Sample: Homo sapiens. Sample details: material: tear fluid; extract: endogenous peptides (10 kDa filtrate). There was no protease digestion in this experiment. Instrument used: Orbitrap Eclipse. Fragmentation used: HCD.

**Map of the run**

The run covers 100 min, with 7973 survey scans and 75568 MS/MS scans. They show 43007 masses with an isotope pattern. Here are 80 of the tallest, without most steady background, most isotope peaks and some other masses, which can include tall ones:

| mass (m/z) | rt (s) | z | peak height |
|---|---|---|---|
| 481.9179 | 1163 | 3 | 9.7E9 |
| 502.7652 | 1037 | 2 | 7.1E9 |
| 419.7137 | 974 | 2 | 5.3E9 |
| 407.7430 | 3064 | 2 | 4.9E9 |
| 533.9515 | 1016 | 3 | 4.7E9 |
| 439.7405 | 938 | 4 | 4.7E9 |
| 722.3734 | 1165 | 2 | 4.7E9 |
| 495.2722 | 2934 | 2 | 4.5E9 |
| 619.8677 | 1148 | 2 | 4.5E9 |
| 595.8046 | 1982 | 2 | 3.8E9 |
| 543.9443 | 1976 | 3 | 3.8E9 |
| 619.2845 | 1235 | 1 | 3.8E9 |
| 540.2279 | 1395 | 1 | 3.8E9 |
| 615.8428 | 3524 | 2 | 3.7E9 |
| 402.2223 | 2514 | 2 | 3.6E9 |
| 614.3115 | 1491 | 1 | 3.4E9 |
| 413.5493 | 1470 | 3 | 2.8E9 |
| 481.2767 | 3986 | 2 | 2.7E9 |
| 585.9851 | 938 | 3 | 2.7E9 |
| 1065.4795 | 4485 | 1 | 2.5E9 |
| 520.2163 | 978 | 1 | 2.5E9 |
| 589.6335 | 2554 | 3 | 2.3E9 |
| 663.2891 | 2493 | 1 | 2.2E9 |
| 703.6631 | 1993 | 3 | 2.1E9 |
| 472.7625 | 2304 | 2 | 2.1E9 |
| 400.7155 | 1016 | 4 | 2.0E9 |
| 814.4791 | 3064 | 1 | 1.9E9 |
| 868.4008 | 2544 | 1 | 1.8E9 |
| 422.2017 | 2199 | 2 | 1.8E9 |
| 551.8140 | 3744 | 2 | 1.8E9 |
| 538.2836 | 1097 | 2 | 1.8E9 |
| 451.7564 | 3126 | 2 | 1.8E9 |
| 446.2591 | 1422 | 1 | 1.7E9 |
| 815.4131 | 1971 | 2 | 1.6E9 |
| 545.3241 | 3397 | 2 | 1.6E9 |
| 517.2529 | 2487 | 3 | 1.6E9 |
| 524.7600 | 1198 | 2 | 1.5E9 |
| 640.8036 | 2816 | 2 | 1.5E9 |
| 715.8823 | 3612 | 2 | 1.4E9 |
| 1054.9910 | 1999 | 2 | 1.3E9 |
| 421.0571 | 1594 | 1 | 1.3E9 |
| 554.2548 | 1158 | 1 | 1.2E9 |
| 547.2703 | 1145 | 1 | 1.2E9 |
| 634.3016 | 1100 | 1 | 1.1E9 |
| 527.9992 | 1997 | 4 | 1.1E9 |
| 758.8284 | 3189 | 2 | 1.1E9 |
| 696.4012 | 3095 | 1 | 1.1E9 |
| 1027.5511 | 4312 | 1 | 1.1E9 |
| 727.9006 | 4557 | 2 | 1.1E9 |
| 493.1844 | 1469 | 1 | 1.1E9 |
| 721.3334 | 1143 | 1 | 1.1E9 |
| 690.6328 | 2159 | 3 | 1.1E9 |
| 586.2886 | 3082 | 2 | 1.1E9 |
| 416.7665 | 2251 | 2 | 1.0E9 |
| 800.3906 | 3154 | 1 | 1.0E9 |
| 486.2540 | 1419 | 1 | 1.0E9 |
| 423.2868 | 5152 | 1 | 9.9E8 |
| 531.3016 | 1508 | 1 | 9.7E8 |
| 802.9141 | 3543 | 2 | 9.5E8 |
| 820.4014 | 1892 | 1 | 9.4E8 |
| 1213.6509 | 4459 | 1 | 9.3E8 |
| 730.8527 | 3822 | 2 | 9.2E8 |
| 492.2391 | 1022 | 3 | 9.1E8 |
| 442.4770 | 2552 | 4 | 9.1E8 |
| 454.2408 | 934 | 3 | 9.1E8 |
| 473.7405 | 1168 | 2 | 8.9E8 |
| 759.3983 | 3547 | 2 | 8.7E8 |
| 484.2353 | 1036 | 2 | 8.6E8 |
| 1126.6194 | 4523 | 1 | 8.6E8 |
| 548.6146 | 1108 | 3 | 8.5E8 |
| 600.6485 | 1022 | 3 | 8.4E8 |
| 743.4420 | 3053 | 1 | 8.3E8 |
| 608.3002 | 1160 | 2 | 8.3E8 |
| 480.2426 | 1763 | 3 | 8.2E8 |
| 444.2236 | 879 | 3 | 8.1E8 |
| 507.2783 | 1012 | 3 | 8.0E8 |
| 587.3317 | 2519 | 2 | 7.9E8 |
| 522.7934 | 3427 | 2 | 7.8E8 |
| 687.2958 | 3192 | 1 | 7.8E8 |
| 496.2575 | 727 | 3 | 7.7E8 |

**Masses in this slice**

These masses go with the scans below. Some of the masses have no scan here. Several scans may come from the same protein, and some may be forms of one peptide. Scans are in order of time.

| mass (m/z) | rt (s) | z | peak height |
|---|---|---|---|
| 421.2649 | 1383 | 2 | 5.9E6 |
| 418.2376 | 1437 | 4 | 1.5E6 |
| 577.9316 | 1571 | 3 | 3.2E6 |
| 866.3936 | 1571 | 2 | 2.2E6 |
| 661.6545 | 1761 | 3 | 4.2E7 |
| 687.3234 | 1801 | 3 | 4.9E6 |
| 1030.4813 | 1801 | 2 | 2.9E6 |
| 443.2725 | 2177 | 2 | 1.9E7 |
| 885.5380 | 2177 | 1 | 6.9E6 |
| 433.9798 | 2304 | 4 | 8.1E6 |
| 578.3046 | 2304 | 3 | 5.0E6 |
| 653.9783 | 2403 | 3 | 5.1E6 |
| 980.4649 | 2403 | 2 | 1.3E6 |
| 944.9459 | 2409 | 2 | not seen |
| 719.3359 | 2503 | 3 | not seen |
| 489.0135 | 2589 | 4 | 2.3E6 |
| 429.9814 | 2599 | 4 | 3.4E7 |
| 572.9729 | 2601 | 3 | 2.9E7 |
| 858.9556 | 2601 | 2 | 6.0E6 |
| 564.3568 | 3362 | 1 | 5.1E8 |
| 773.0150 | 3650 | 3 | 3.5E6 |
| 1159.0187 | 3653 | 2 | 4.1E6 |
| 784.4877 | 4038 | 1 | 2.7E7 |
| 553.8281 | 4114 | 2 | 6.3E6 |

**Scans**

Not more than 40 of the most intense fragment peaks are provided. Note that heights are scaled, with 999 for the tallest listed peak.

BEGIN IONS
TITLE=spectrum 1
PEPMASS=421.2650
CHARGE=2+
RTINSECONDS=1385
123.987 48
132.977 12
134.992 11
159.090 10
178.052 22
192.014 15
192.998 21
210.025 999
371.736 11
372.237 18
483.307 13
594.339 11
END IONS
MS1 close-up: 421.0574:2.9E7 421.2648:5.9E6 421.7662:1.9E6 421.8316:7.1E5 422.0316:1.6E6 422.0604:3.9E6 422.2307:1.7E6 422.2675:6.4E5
Matched peaks: no ion series assigned
Interpretation: no confident match

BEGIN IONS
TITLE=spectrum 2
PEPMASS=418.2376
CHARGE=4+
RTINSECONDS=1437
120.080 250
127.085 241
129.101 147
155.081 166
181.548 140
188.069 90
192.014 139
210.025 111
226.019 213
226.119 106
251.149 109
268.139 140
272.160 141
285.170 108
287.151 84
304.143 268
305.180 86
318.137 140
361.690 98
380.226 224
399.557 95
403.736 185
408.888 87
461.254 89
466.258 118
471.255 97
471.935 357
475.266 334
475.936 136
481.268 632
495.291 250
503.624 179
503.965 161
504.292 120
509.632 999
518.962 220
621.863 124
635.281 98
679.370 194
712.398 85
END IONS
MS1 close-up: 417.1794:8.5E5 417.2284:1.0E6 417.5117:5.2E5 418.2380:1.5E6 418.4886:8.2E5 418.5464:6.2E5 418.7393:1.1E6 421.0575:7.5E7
Matched peaks: no ion series assigned
Interpretation: unknown

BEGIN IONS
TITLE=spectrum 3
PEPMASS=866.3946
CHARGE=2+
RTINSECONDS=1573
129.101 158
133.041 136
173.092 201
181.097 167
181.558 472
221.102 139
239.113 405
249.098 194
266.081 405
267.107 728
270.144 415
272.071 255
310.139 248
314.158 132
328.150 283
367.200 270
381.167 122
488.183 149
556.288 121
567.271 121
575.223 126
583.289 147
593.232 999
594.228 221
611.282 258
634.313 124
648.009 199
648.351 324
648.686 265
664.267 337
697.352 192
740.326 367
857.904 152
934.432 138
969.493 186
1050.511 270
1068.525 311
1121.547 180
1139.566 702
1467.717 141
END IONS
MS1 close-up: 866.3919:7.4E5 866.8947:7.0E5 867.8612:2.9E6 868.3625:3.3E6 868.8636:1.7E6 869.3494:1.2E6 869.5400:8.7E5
Matched peaks:
y2+ +C[+57.0215]S	266.081
y5+ +PTE	593.232
y6+ +A	664.267
b2+ +HE	267.107
b6+	611.282
b7+ +E	740.326
b10+ +KTV	1068.525
b11+ +A	1139.566
y5-H2O+	575.223
b2-H2O+	249.098
b10-H2O+	1050.511
b11-H2O+	1121.547
a2+	239.113
a6+	583.289
internal-APT	270.144
internal-PTE-H2O	310.139
internal-PTE	328.150
internal-PTEC[+57.0215]	488.183
Interpretation: HEGSTVEKTVAPTEC[+57.0215]S (fairly confident)
From: Immunoglobulin lambda-1 light chain (P0DOX8) (or a close relative)

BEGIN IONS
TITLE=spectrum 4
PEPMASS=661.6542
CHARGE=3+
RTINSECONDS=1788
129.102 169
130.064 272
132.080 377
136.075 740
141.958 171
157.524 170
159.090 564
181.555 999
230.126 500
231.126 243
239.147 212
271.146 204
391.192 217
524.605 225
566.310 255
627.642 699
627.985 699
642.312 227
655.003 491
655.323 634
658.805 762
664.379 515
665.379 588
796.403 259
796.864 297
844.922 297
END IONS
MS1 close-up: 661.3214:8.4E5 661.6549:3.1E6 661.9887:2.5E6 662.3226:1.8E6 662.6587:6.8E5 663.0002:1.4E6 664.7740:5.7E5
Matched peaks: no ion series assigned
Interpretation: unassigned

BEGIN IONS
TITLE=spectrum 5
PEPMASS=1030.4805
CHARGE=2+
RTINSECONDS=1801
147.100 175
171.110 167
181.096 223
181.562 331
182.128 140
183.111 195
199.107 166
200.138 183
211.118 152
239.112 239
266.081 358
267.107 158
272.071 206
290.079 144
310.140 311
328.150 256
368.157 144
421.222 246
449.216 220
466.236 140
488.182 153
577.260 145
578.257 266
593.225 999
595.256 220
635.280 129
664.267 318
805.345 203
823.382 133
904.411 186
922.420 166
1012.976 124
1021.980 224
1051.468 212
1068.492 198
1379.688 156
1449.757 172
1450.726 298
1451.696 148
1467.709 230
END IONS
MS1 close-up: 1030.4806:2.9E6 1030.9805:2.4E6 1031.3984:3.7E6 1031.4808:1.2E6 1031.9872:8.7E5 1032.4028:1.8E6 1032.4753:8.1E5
Relative to scan 3, this peptide measures about 328.17 Da heavier. Shared peaks include that scan's y2+, y5+ and y6+. Moved by the same mass: that scan's b7+ to 1068.492 (b10+ here).
Matched peaks:
y2+ +C[+57.0215]S	266.081
y5+ +PTE	593.225
y6+ +A	664.267
b4+	466.236
b10+	1068.492
b4-NH3+	449.216
b5-NH3+	578.257
b6-NH3+	635.280
b9-NH3+	922.420
b10-NH3+	1051.468
b13-NH3+	1379.688
b14-H2O+	1449.757
b14-NH3+	1450.726
a2+	200.138
p-NH3++	1021.980
internal-PT-H2O	181.096
internal-PT	199.107
internal-TH-CO	211.118
internal-TH	239.112
internal-HE	267.107
internal-EC[+57.0215]-H2O	272.071
internal-EC[+57.0215]	290.079
internal-PTE-H2O	310.140
internal-PTE	328.150
internal-THE	368.157
internal-PTEC[+57.0215]	488.182
Interpretation: QVTHEGSTVEKTVAPTEC[+57.0215]S (fairly confident)
From: Immunoglobulin lambda-1 light chain (P0DOX8) (or a close relative)

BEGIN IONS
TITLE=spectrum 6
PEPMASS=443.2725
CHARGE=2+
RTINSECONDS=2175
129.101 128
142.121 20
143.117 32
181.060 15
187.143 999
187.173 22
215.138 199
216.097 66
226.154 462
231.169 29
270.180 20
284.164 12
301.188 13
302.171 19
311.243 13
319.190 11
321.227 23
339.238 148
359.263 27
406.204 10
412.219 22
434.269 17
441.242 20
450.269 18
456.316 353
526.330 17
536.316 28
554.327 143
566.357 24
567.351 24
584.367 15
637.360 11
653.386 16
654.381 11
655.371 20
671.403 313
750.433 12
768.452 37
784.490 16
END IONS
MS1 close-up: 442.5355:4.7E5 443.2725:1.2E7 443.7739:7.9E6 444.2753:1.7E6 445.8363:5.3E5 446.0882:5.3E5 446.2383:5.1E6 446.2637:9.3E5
Matched peaks:
y2+ +IV	231.169
y3+ +K	359.263
y4+ +P	456.316
y5+ +Q	584.367
y6+ +S	671.403
y7+ +L	784.490
b2+ +TL	215.138
b3+ +S	302.171
b6+ +QPK	655.371
b7+ +I	768.452
y5-NH3+	567.351
y6-H2O+	653.386
y6-NH3+	654.381
b3-H2O+	284.164
b4-H2O+	412.219
b6-H2O+	637.360
b6-H2O++	319.190
a2+	187.143
p-H2O++	434.269
internal-SQ	216.097
internal-PK	226.154
internal-PKI	339.238
internal-SQPK	441.242
Interpretation: TLSQPKIV (confident)
From: Beta-2-microglobulin (B2M, P61769)

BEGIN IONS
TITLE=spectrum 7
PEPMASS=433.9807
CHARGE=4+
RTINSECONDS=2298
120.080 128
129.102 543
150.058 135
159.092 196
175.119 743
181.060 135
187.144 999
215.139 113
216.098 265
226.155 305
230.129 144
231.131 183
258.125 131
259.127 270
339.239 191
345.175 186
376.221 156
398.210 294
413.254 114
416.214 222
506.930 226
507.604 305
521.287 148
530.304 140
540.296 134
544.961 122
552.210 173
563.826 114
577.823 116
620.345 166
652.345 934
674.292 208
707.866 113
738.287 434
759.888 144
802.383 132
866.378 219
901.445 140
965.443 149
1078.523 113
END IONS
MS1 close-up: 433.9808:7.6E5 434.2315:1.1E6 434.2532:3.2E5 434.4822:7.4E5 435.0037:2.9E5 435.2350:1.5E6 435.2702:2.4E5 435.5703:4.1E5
Matched peaks:
y4+	552.210
y5+ +W	738.287
y6+ +K	866.378
y7+ +V	965.443
y8+ +I	1078.523
y10++ +PK	652.345
y12++ +SQ	759.888
y12+++	506.930
b2+ +TL	215.139
y5-CH4SO+	674.292
y6-CH4SO+	802.383
y10-CH4SO++	620.345
y11-NH3++	707.866
b7-NH3++	376.221
a2+	187.144
internal-SQ	216.098
internal-PK	226.155
internal-PKI	339.239
immonium W	159.092
Interpretation: TLSQPKIVKWDRDM[+15.9949] (confident)
From: Beta-2-microglobulin (B2M, P61769)

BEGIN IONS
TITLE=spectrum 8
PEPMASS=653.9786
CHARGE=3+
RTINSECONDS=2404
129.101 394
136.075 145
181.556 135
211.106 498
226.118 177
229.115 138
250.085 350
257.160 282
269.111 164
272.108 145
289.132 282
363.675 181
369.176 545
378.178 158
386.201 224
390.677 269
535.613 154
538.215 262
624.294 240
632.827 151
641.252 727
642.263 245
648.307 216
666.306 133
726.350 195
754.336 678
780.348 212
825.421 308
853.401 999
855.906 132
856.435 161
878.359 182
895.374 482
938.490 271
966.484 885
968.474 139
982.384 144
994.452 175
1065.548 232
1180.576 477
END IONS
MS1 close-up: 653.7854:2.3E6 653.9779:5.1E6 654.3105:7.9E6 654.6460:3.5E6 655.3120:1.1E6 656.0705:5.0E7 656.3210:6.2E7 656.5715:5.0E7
Matched peaks:
y2+ +C[+57.0215]A	250.085
y3+ +K	378.178
y4+ +C[+57.0215]	538.215
y5+ +K	666.306
y6+ +N	780.348
y6++	390.677
y7+ +D	895.374
y8+ +V	994.452
y13+++	535.613
b5+	641.252
b6+ +I	754.336
b7+ +V	853.401
b8+ +L	966.484
b9+ +V	1065.548
b10+ +D	1180.576
a8+	938.490
p-NH3+++	648.307
internal-KC[+57.0215]	289.132
Interpretation: [-17.0265]-QEDERIVLVDNKC[+57.0215]KC[+57.0215]A (confident)
From: Immunoglobulin J chain (JCHAIN, P01591)

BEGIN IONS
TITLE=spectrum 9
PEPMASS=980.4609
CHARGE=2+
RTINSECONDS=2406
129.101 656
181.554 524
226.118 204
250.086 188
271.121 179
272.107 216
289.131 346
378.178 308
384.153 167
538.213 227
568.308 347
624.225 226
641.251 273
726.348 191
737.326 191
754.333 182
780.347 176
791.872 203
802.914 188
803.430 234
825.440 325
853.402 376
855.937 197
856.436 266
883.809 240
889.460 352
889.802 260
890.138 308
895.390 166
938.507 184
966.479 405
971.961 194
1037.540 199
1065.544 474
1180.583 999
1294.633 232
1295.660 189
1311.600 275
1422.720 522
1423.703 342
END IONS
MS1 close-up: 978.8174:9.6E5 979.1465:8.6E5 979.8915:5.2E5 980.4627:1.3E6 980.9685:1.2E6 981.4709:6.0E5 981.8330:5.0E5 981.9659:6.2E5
Same neutral mass as scan 8, in a different charge state and at about the same time. Shared peaks include scan 8's b8+, b9+, b10+, y2+, y3+, y4+, y6+ and y7+.
Matched peaks:
y2+ +C[+57.0215]A	250.086
y3+ +K	378.178
y4+ +C[+57.0215]	538.213
y6+ +NK	780.347
y7+ +D	895.390
y13++	802.914
b5+	641.251
b6+ +I	754.333
b7+ +V	853.402
b8+ +L	966.479
b9+ +V	1065.544
b10+ +D	1180.583
b11+ +N	1294.633
b12+ +K	1422.720
b13++ +C[+57.0215]	791.872
b14++ +K	855.937
b5-NH3+	624.225
p-NH3++	971.961
internal-KC[+57.0215]	289.131
b14++ isotope	856.436
Interpretation: [-17.0265]-QEDERIVLVDNKC[+57.0215]KC[+57.0215]A (confident)
From: Immunoglobulin J chain (JCHAIN, P01591)

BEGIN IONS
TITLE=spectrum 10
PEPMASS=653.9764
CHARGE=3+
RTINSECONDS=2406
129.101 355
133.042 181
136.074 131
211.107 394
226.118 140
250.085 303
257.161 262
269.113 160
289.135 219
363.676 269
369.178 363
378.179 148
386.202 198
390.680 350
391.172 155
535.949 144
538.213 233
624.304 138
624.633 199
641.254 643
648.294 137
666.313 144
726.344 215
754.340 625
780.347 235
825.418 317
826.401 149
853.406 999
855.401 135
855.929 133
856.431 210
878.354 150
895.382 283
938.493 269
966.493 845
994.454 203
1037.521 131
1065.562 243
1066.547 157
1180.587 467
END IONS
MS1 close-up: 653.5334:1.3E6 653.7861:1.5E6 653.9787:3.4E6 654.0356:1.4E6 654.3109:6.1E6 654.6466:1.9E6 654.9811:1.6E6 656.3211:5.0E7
Same neutral mass as scan 9, in a different charge state and at about the same time. The peaks in common include scan 9's b9+, b10+, b14++, y2+, y3+, y4+, y6+ and y7+.
Matched peaks:
y2+ +C[+57.0215]A	250.085
y3+ +K	378.179
y4+ +C[+57.0215]	538.213
y5+ +K	666.313
y6+ +N	780.347
y6++	390.680
y7+ +D	895.382
y8+ +V	994.454
b5+	641.254
b6+ +I	754.340
b7+ +V	853.406
b8+ +L	966.493
b9+ +V	1065.562
b10+ +D	1180.587
b14++	855.929
y7-NH3+	878.354
a6+	726.344
a7+	825.418
a8+	938.493
internal-KC[+57.0215]	289.135
immonium C(cam)	133.042
b14++ isotope	856.431
Interpretation: [-17.0265]-QEDERIVLVDNKC[+57.0215]KC[+57.0215]A (confident)
From: Immunoglobulin J chain (JCHAIN, P01591)

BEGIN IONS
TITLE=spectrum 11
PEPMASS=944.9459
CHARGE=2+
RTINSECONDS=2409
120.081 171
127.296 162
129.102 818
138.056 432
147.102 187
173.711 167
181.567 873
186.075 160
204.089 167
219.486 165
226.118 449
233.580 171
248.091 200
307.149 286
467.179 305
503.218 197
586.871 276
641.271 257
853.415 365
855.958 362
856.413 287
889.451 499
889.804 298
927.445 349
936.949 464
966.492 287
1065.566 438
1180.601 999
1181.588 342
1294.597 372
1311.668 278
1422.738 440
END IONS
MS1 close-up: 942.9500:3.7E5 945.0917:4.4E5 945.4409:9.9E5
Against scan 9, this peptide measures about 71.03 Da lighter. Recurring here: that scan's b7+, b8+, b9+, b10+ and b12+. Moved by the same mass: that scan's y3+ to 307.149 (y2+ here), y4+ to 467.179 (y3+ here).
Matched peaks:
y2+ +KC[+57.0215]	307.149
y3+ +C[+57.0215]	467.179
y14++	889.451
b5+	641.271
b7+ +IV	853.415
b8+ +L	966.492
b9+ +V	1065.566
b10+ +D	1180.601
b12+ +NK	1422.738
Interpretation: [-17.0265]-QEDERIVLVDNKC[+57.0215]KC[+57.0215] (fairly confident)
From: Immunoglobulin J chain (JCHAIN, P01591)

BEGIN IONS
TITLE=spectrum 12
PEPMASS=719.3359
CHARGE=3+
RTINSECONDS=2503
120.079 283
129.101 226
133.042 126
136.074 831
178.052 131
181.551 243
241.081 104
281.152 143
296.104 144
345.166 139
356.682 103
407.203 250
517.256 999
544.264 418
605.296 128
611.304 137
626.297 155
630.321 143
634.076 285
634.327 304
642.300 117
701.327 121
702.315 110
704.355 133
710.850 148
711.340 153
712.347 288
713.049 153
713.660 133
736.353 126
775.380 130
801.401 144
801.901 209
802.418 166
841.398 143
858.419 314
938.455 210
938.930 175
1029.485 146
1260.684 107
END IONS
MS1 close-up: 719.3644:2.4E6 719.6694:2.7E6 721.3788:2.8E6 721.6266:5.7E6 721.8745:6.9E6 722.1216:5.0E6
Matched peaks:
y2+ +YV	281.152
b3+ +YSR	407.203
b4+ +H	544.264
b6+ +PA	712.347
b6++	356.682
b7+ +E	841.398
b14++	801.401
b15++ +N	858.419
b11-H2O++	605.296
b13-NH3++	736.353
p-NH3+++	713.660
immonium F	120.079
immonium C(cam)	133.042
immonium Y	136.074
b14++ isotope	801.901
Interpretation: YSRHPAENGKSNFLNC[+57.0215]YV (fairly confident)
From: Beta-2-microglobulin (B2M, P61769)

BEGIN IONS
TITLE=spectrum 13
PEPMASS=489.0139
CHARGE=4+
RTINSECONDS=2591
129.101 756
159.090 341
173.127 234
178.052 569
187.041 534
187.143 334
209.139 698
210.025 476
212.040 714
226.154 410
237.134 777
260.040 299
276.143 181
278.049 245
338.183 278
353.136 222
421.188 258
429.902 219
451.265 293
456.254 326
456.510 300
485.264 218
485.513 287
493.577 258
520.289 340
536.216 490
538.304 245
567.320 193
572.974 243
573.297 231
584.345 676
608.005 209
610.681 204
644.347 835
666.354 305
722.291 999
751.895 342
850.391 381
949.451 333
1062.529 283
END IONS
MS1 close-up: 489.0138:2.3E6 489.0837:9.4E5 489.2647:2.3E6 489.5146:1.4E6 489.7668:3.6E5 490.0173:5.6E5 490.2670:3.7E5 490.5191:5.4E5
Matched peaks:
y3+ +RDM	421.188
y4+ +D	536.216
y5+ +W	722.291
y6+ +K	850.391
y7+ +V	949.451
y8+ +I	1062.529
y10++ +PK	644.347
y10+++	429.902
y12++ +SQ	751.895
y14+++ +TL	572.974
b2+ +HV	237.134
b3+ +T	338.183
b4+ +L	451.265
b5+ +S	538.304
b6+ +Q	666.354
y5-NH3++	353.136
b5-H2O+	520.289
a2+	209.139
internal-PK	226.154
immonium W	159.090
Interpretation: HVTLSQPKIVKWDRDM (confident)
From: Beta-2-microglobulin (B2M, P61769)

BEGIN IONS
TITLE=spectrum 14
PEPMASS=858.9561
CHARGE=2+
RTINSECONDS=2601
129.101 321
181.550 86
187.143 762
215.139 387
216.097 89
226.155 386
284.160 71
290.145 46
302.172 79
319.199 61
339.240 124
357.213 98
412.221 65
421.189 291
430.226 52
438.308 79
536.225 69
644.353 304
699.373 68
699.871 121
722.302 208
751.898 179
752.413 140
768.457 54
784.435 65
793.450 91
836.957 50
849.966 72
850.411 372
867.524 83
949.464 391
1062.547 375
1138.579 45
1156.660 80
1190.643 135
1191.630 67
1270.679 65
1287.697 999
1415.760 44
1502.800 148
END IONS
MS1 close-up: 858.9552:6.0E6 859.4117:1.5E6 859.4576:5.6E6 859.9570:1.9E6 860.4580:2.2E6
Relative to scan 7, the neutral mass is about 16.00 Da lighter. Shared peaks include that scan's b2+. Moved by the same mass, divided by the ion's charge: that scan's y4+ to 536.225, y5+ to 722.302, y7+ to 949.464, y8+ to 1062.547, y10++ to 644.353.
Matched peaks:
y3+ +RDM	421.189
y4+ +D	536.225
y5+ +W	722.302
y7+ +VK	949.464
y8+ +I	1062.547
y9+ +K	1190.643
y10+ +P	1287.697
y10++	644.353
y11+ +Q	1415.760
y12+ +S	1502.800
y12++	751.898
b2+ +TL	215.139
b3+ +S	302.172
b4+ +Q	430.226
b7+ +PKI	768.457
b8+ +V	867.524
b13++	784.435
y10-NH3+	1270.679
y11-H2O++	699.373
y11-NH3++	699.871
b3-H2O+	284.160
b4-H2O+	412.221
a2+	187.143
p-H2O++	849.966
internal-PK	226.155
internal-PKI	339.240
internal-PKIV	438.308
Interpretation: TLSQPKIVKWDRDM (confident)
From: Beta-2-microglobulin (B2M, P61769)

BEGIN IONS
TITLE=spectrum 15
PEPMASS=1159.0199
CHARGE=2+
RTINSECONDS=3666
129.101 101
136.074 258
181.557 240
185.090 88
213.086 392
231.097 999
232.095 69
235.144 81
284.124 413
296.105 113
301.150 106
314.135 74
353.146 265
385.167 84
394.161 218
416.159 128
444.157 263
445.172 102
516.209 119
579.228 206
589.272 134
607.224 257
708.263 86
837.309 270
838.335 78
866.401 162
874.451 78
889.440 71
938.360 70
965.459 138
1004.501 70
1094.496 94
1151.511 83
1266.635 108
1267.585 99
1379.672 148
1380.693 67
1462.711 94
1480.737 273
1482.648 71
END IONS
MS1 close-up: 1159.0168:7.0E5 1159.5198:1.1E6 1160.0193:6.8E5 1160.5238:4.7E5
Matched peaks:
y2+ +PD	231.097
y3+ +Y	394.161
y7+	837.309
y8+ +T	938.360
b8+	866.401
b9+ +V	965.459
b13+	1379.672
b14+ +T	1480.737
y2-H2O+	213.086
y5-H2O+	607.224
b6-H2O+	589.272
b14-H2O+	1462.711
a2+	235.144
internal-PDA	284.124
internal-TPD	314.135
internal-PDAC[+57.0215]	444.157
immonium Y	136.074
Interpretation: VYGGETKMVETALTPDAC[+57.0215]YPD (fairly confident)
From: Immunoglobulin J chain (JCHAIN, P01591)

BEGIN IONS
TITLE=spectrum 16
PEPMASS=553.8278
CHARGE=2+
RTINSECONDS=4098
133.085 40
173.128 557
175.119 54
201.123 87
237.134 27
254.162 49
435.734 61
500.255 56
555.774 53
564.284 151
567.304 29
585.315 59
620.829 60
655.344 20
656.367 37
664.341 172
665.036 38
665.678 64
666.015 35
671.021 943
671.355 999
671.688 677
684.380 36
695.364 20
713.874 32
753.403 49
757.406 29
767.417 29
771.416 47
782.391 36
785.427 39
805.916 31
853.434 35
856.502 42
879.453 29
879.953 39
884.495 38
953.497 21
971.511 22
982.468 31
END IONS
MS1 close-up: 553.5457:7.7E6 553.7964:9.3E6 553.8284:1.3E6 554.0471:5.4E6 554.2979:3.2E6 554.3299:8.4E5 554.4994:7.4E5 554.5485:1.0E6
Matched peaks: no ion series assigned
Interpretation: none found

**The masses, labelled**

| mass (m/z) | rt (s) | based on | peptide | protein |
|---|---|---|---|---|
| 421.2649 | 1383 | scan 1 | no label | - |
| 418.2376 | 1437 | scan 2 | no label | - |
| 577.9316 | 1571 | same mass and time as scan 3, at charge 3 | HEGSTVEKTVAPTEC[+57.0215]S | Immunoglobulin lambda-1 light chain (P0DOX8) (or a close relative) |
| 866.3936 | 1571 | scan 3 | HEGSTVEKTVAPTEC[+57.0215]S | Immunoglobulin lambda-1 light chain (P0DOX8) (or a close relative) |
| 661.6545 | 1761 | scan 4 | no label | - |
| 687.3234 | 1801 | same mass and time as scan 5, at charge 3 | QVTHEGSTVEKTVAPTEC[+57.0215]S | Immunoglobulin lambda-1 light chain (P0DOX8) (or a close relative) |
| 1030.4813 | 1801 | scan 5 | QVTHEGSTVEKTVAPTEC[+57.0215]S | Immunoglobulin lambda-1 light chain (P0DOX8) (or a close relative) |
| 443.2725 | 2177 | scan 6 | TLSQPKIV | B2M |
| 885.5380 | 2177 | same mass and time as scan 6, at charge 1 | TLSQPKIV | B2M |
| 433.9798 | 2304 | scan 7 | TLSQPKIVKWDRDM[+15.9949] | B2M |
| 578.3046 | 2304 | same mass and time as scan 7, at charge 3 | TLSQPKIVKWDRDM[+15.9949] | B2M |
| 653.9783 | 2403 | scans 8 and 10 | [-17.0265]-QEDERIVLVDNKC[+57.0215]KC[+57.0215]A | JCHAIN |
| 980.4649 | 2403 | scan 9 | [-17.0265]-QEDERIVLVDNKC[+57.0215]KC[+57.0215]A | JCHAIN |
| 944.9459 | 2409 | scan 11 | [-17.0265]-QEDERIVLVDNKC[+57.0215]KC[+57.0215] | JCHAIN |
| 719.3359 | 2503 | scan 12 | YSRHPAENGKSNFLNC[+57.0215]YV | B2M |
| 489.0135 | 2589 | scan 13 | HVTLSQPKIVKWDRDM | B2M |
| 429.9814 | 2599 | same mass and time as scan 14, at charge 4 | TLSQPKIVKWDRDM | B2M |
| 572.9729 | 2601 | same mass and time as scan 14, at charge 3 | TLSQPKIVKWDRDM | B2M |
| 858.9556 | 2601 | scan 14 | TLSQPKIVKWDRDM | B2M |
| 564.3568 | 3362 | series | probably an ethoxylated polymer, in a series 44.026 Da apart in neutral mass | - |
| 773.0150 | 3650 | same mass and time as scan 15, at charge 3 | VYGGETKMVETALTPDAC[+57.0215]YPD | JCHAIN |
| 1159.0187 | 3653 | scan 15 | VYGGETKMVETALTPDAC[+57.0215]YPD | JCHAIN |
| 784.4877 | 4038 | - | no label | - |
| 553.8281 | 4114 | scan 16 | no label | - |

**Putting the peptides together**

- Scans 3 and 5: 2 peptides of Immunoglobulin lambda-1 light chain (P0DOX8). These scans cover residues 198-216 of its 216 residues. Each could also come from a close relative.
- Scans 6, 7, 12, 13 and 14: 4 peptides of Beta-2-microglobulin (B2M, P61769). These scans cover residues 30-47 and 104-119 of its 119 residues.
- Scans 8, 9, 10, 11 and 15: 3 peptides of Immunoglobulin J chain (JCHAIN, P01591). These scans cover residues 23-38 and 139-159 of its 159 residues.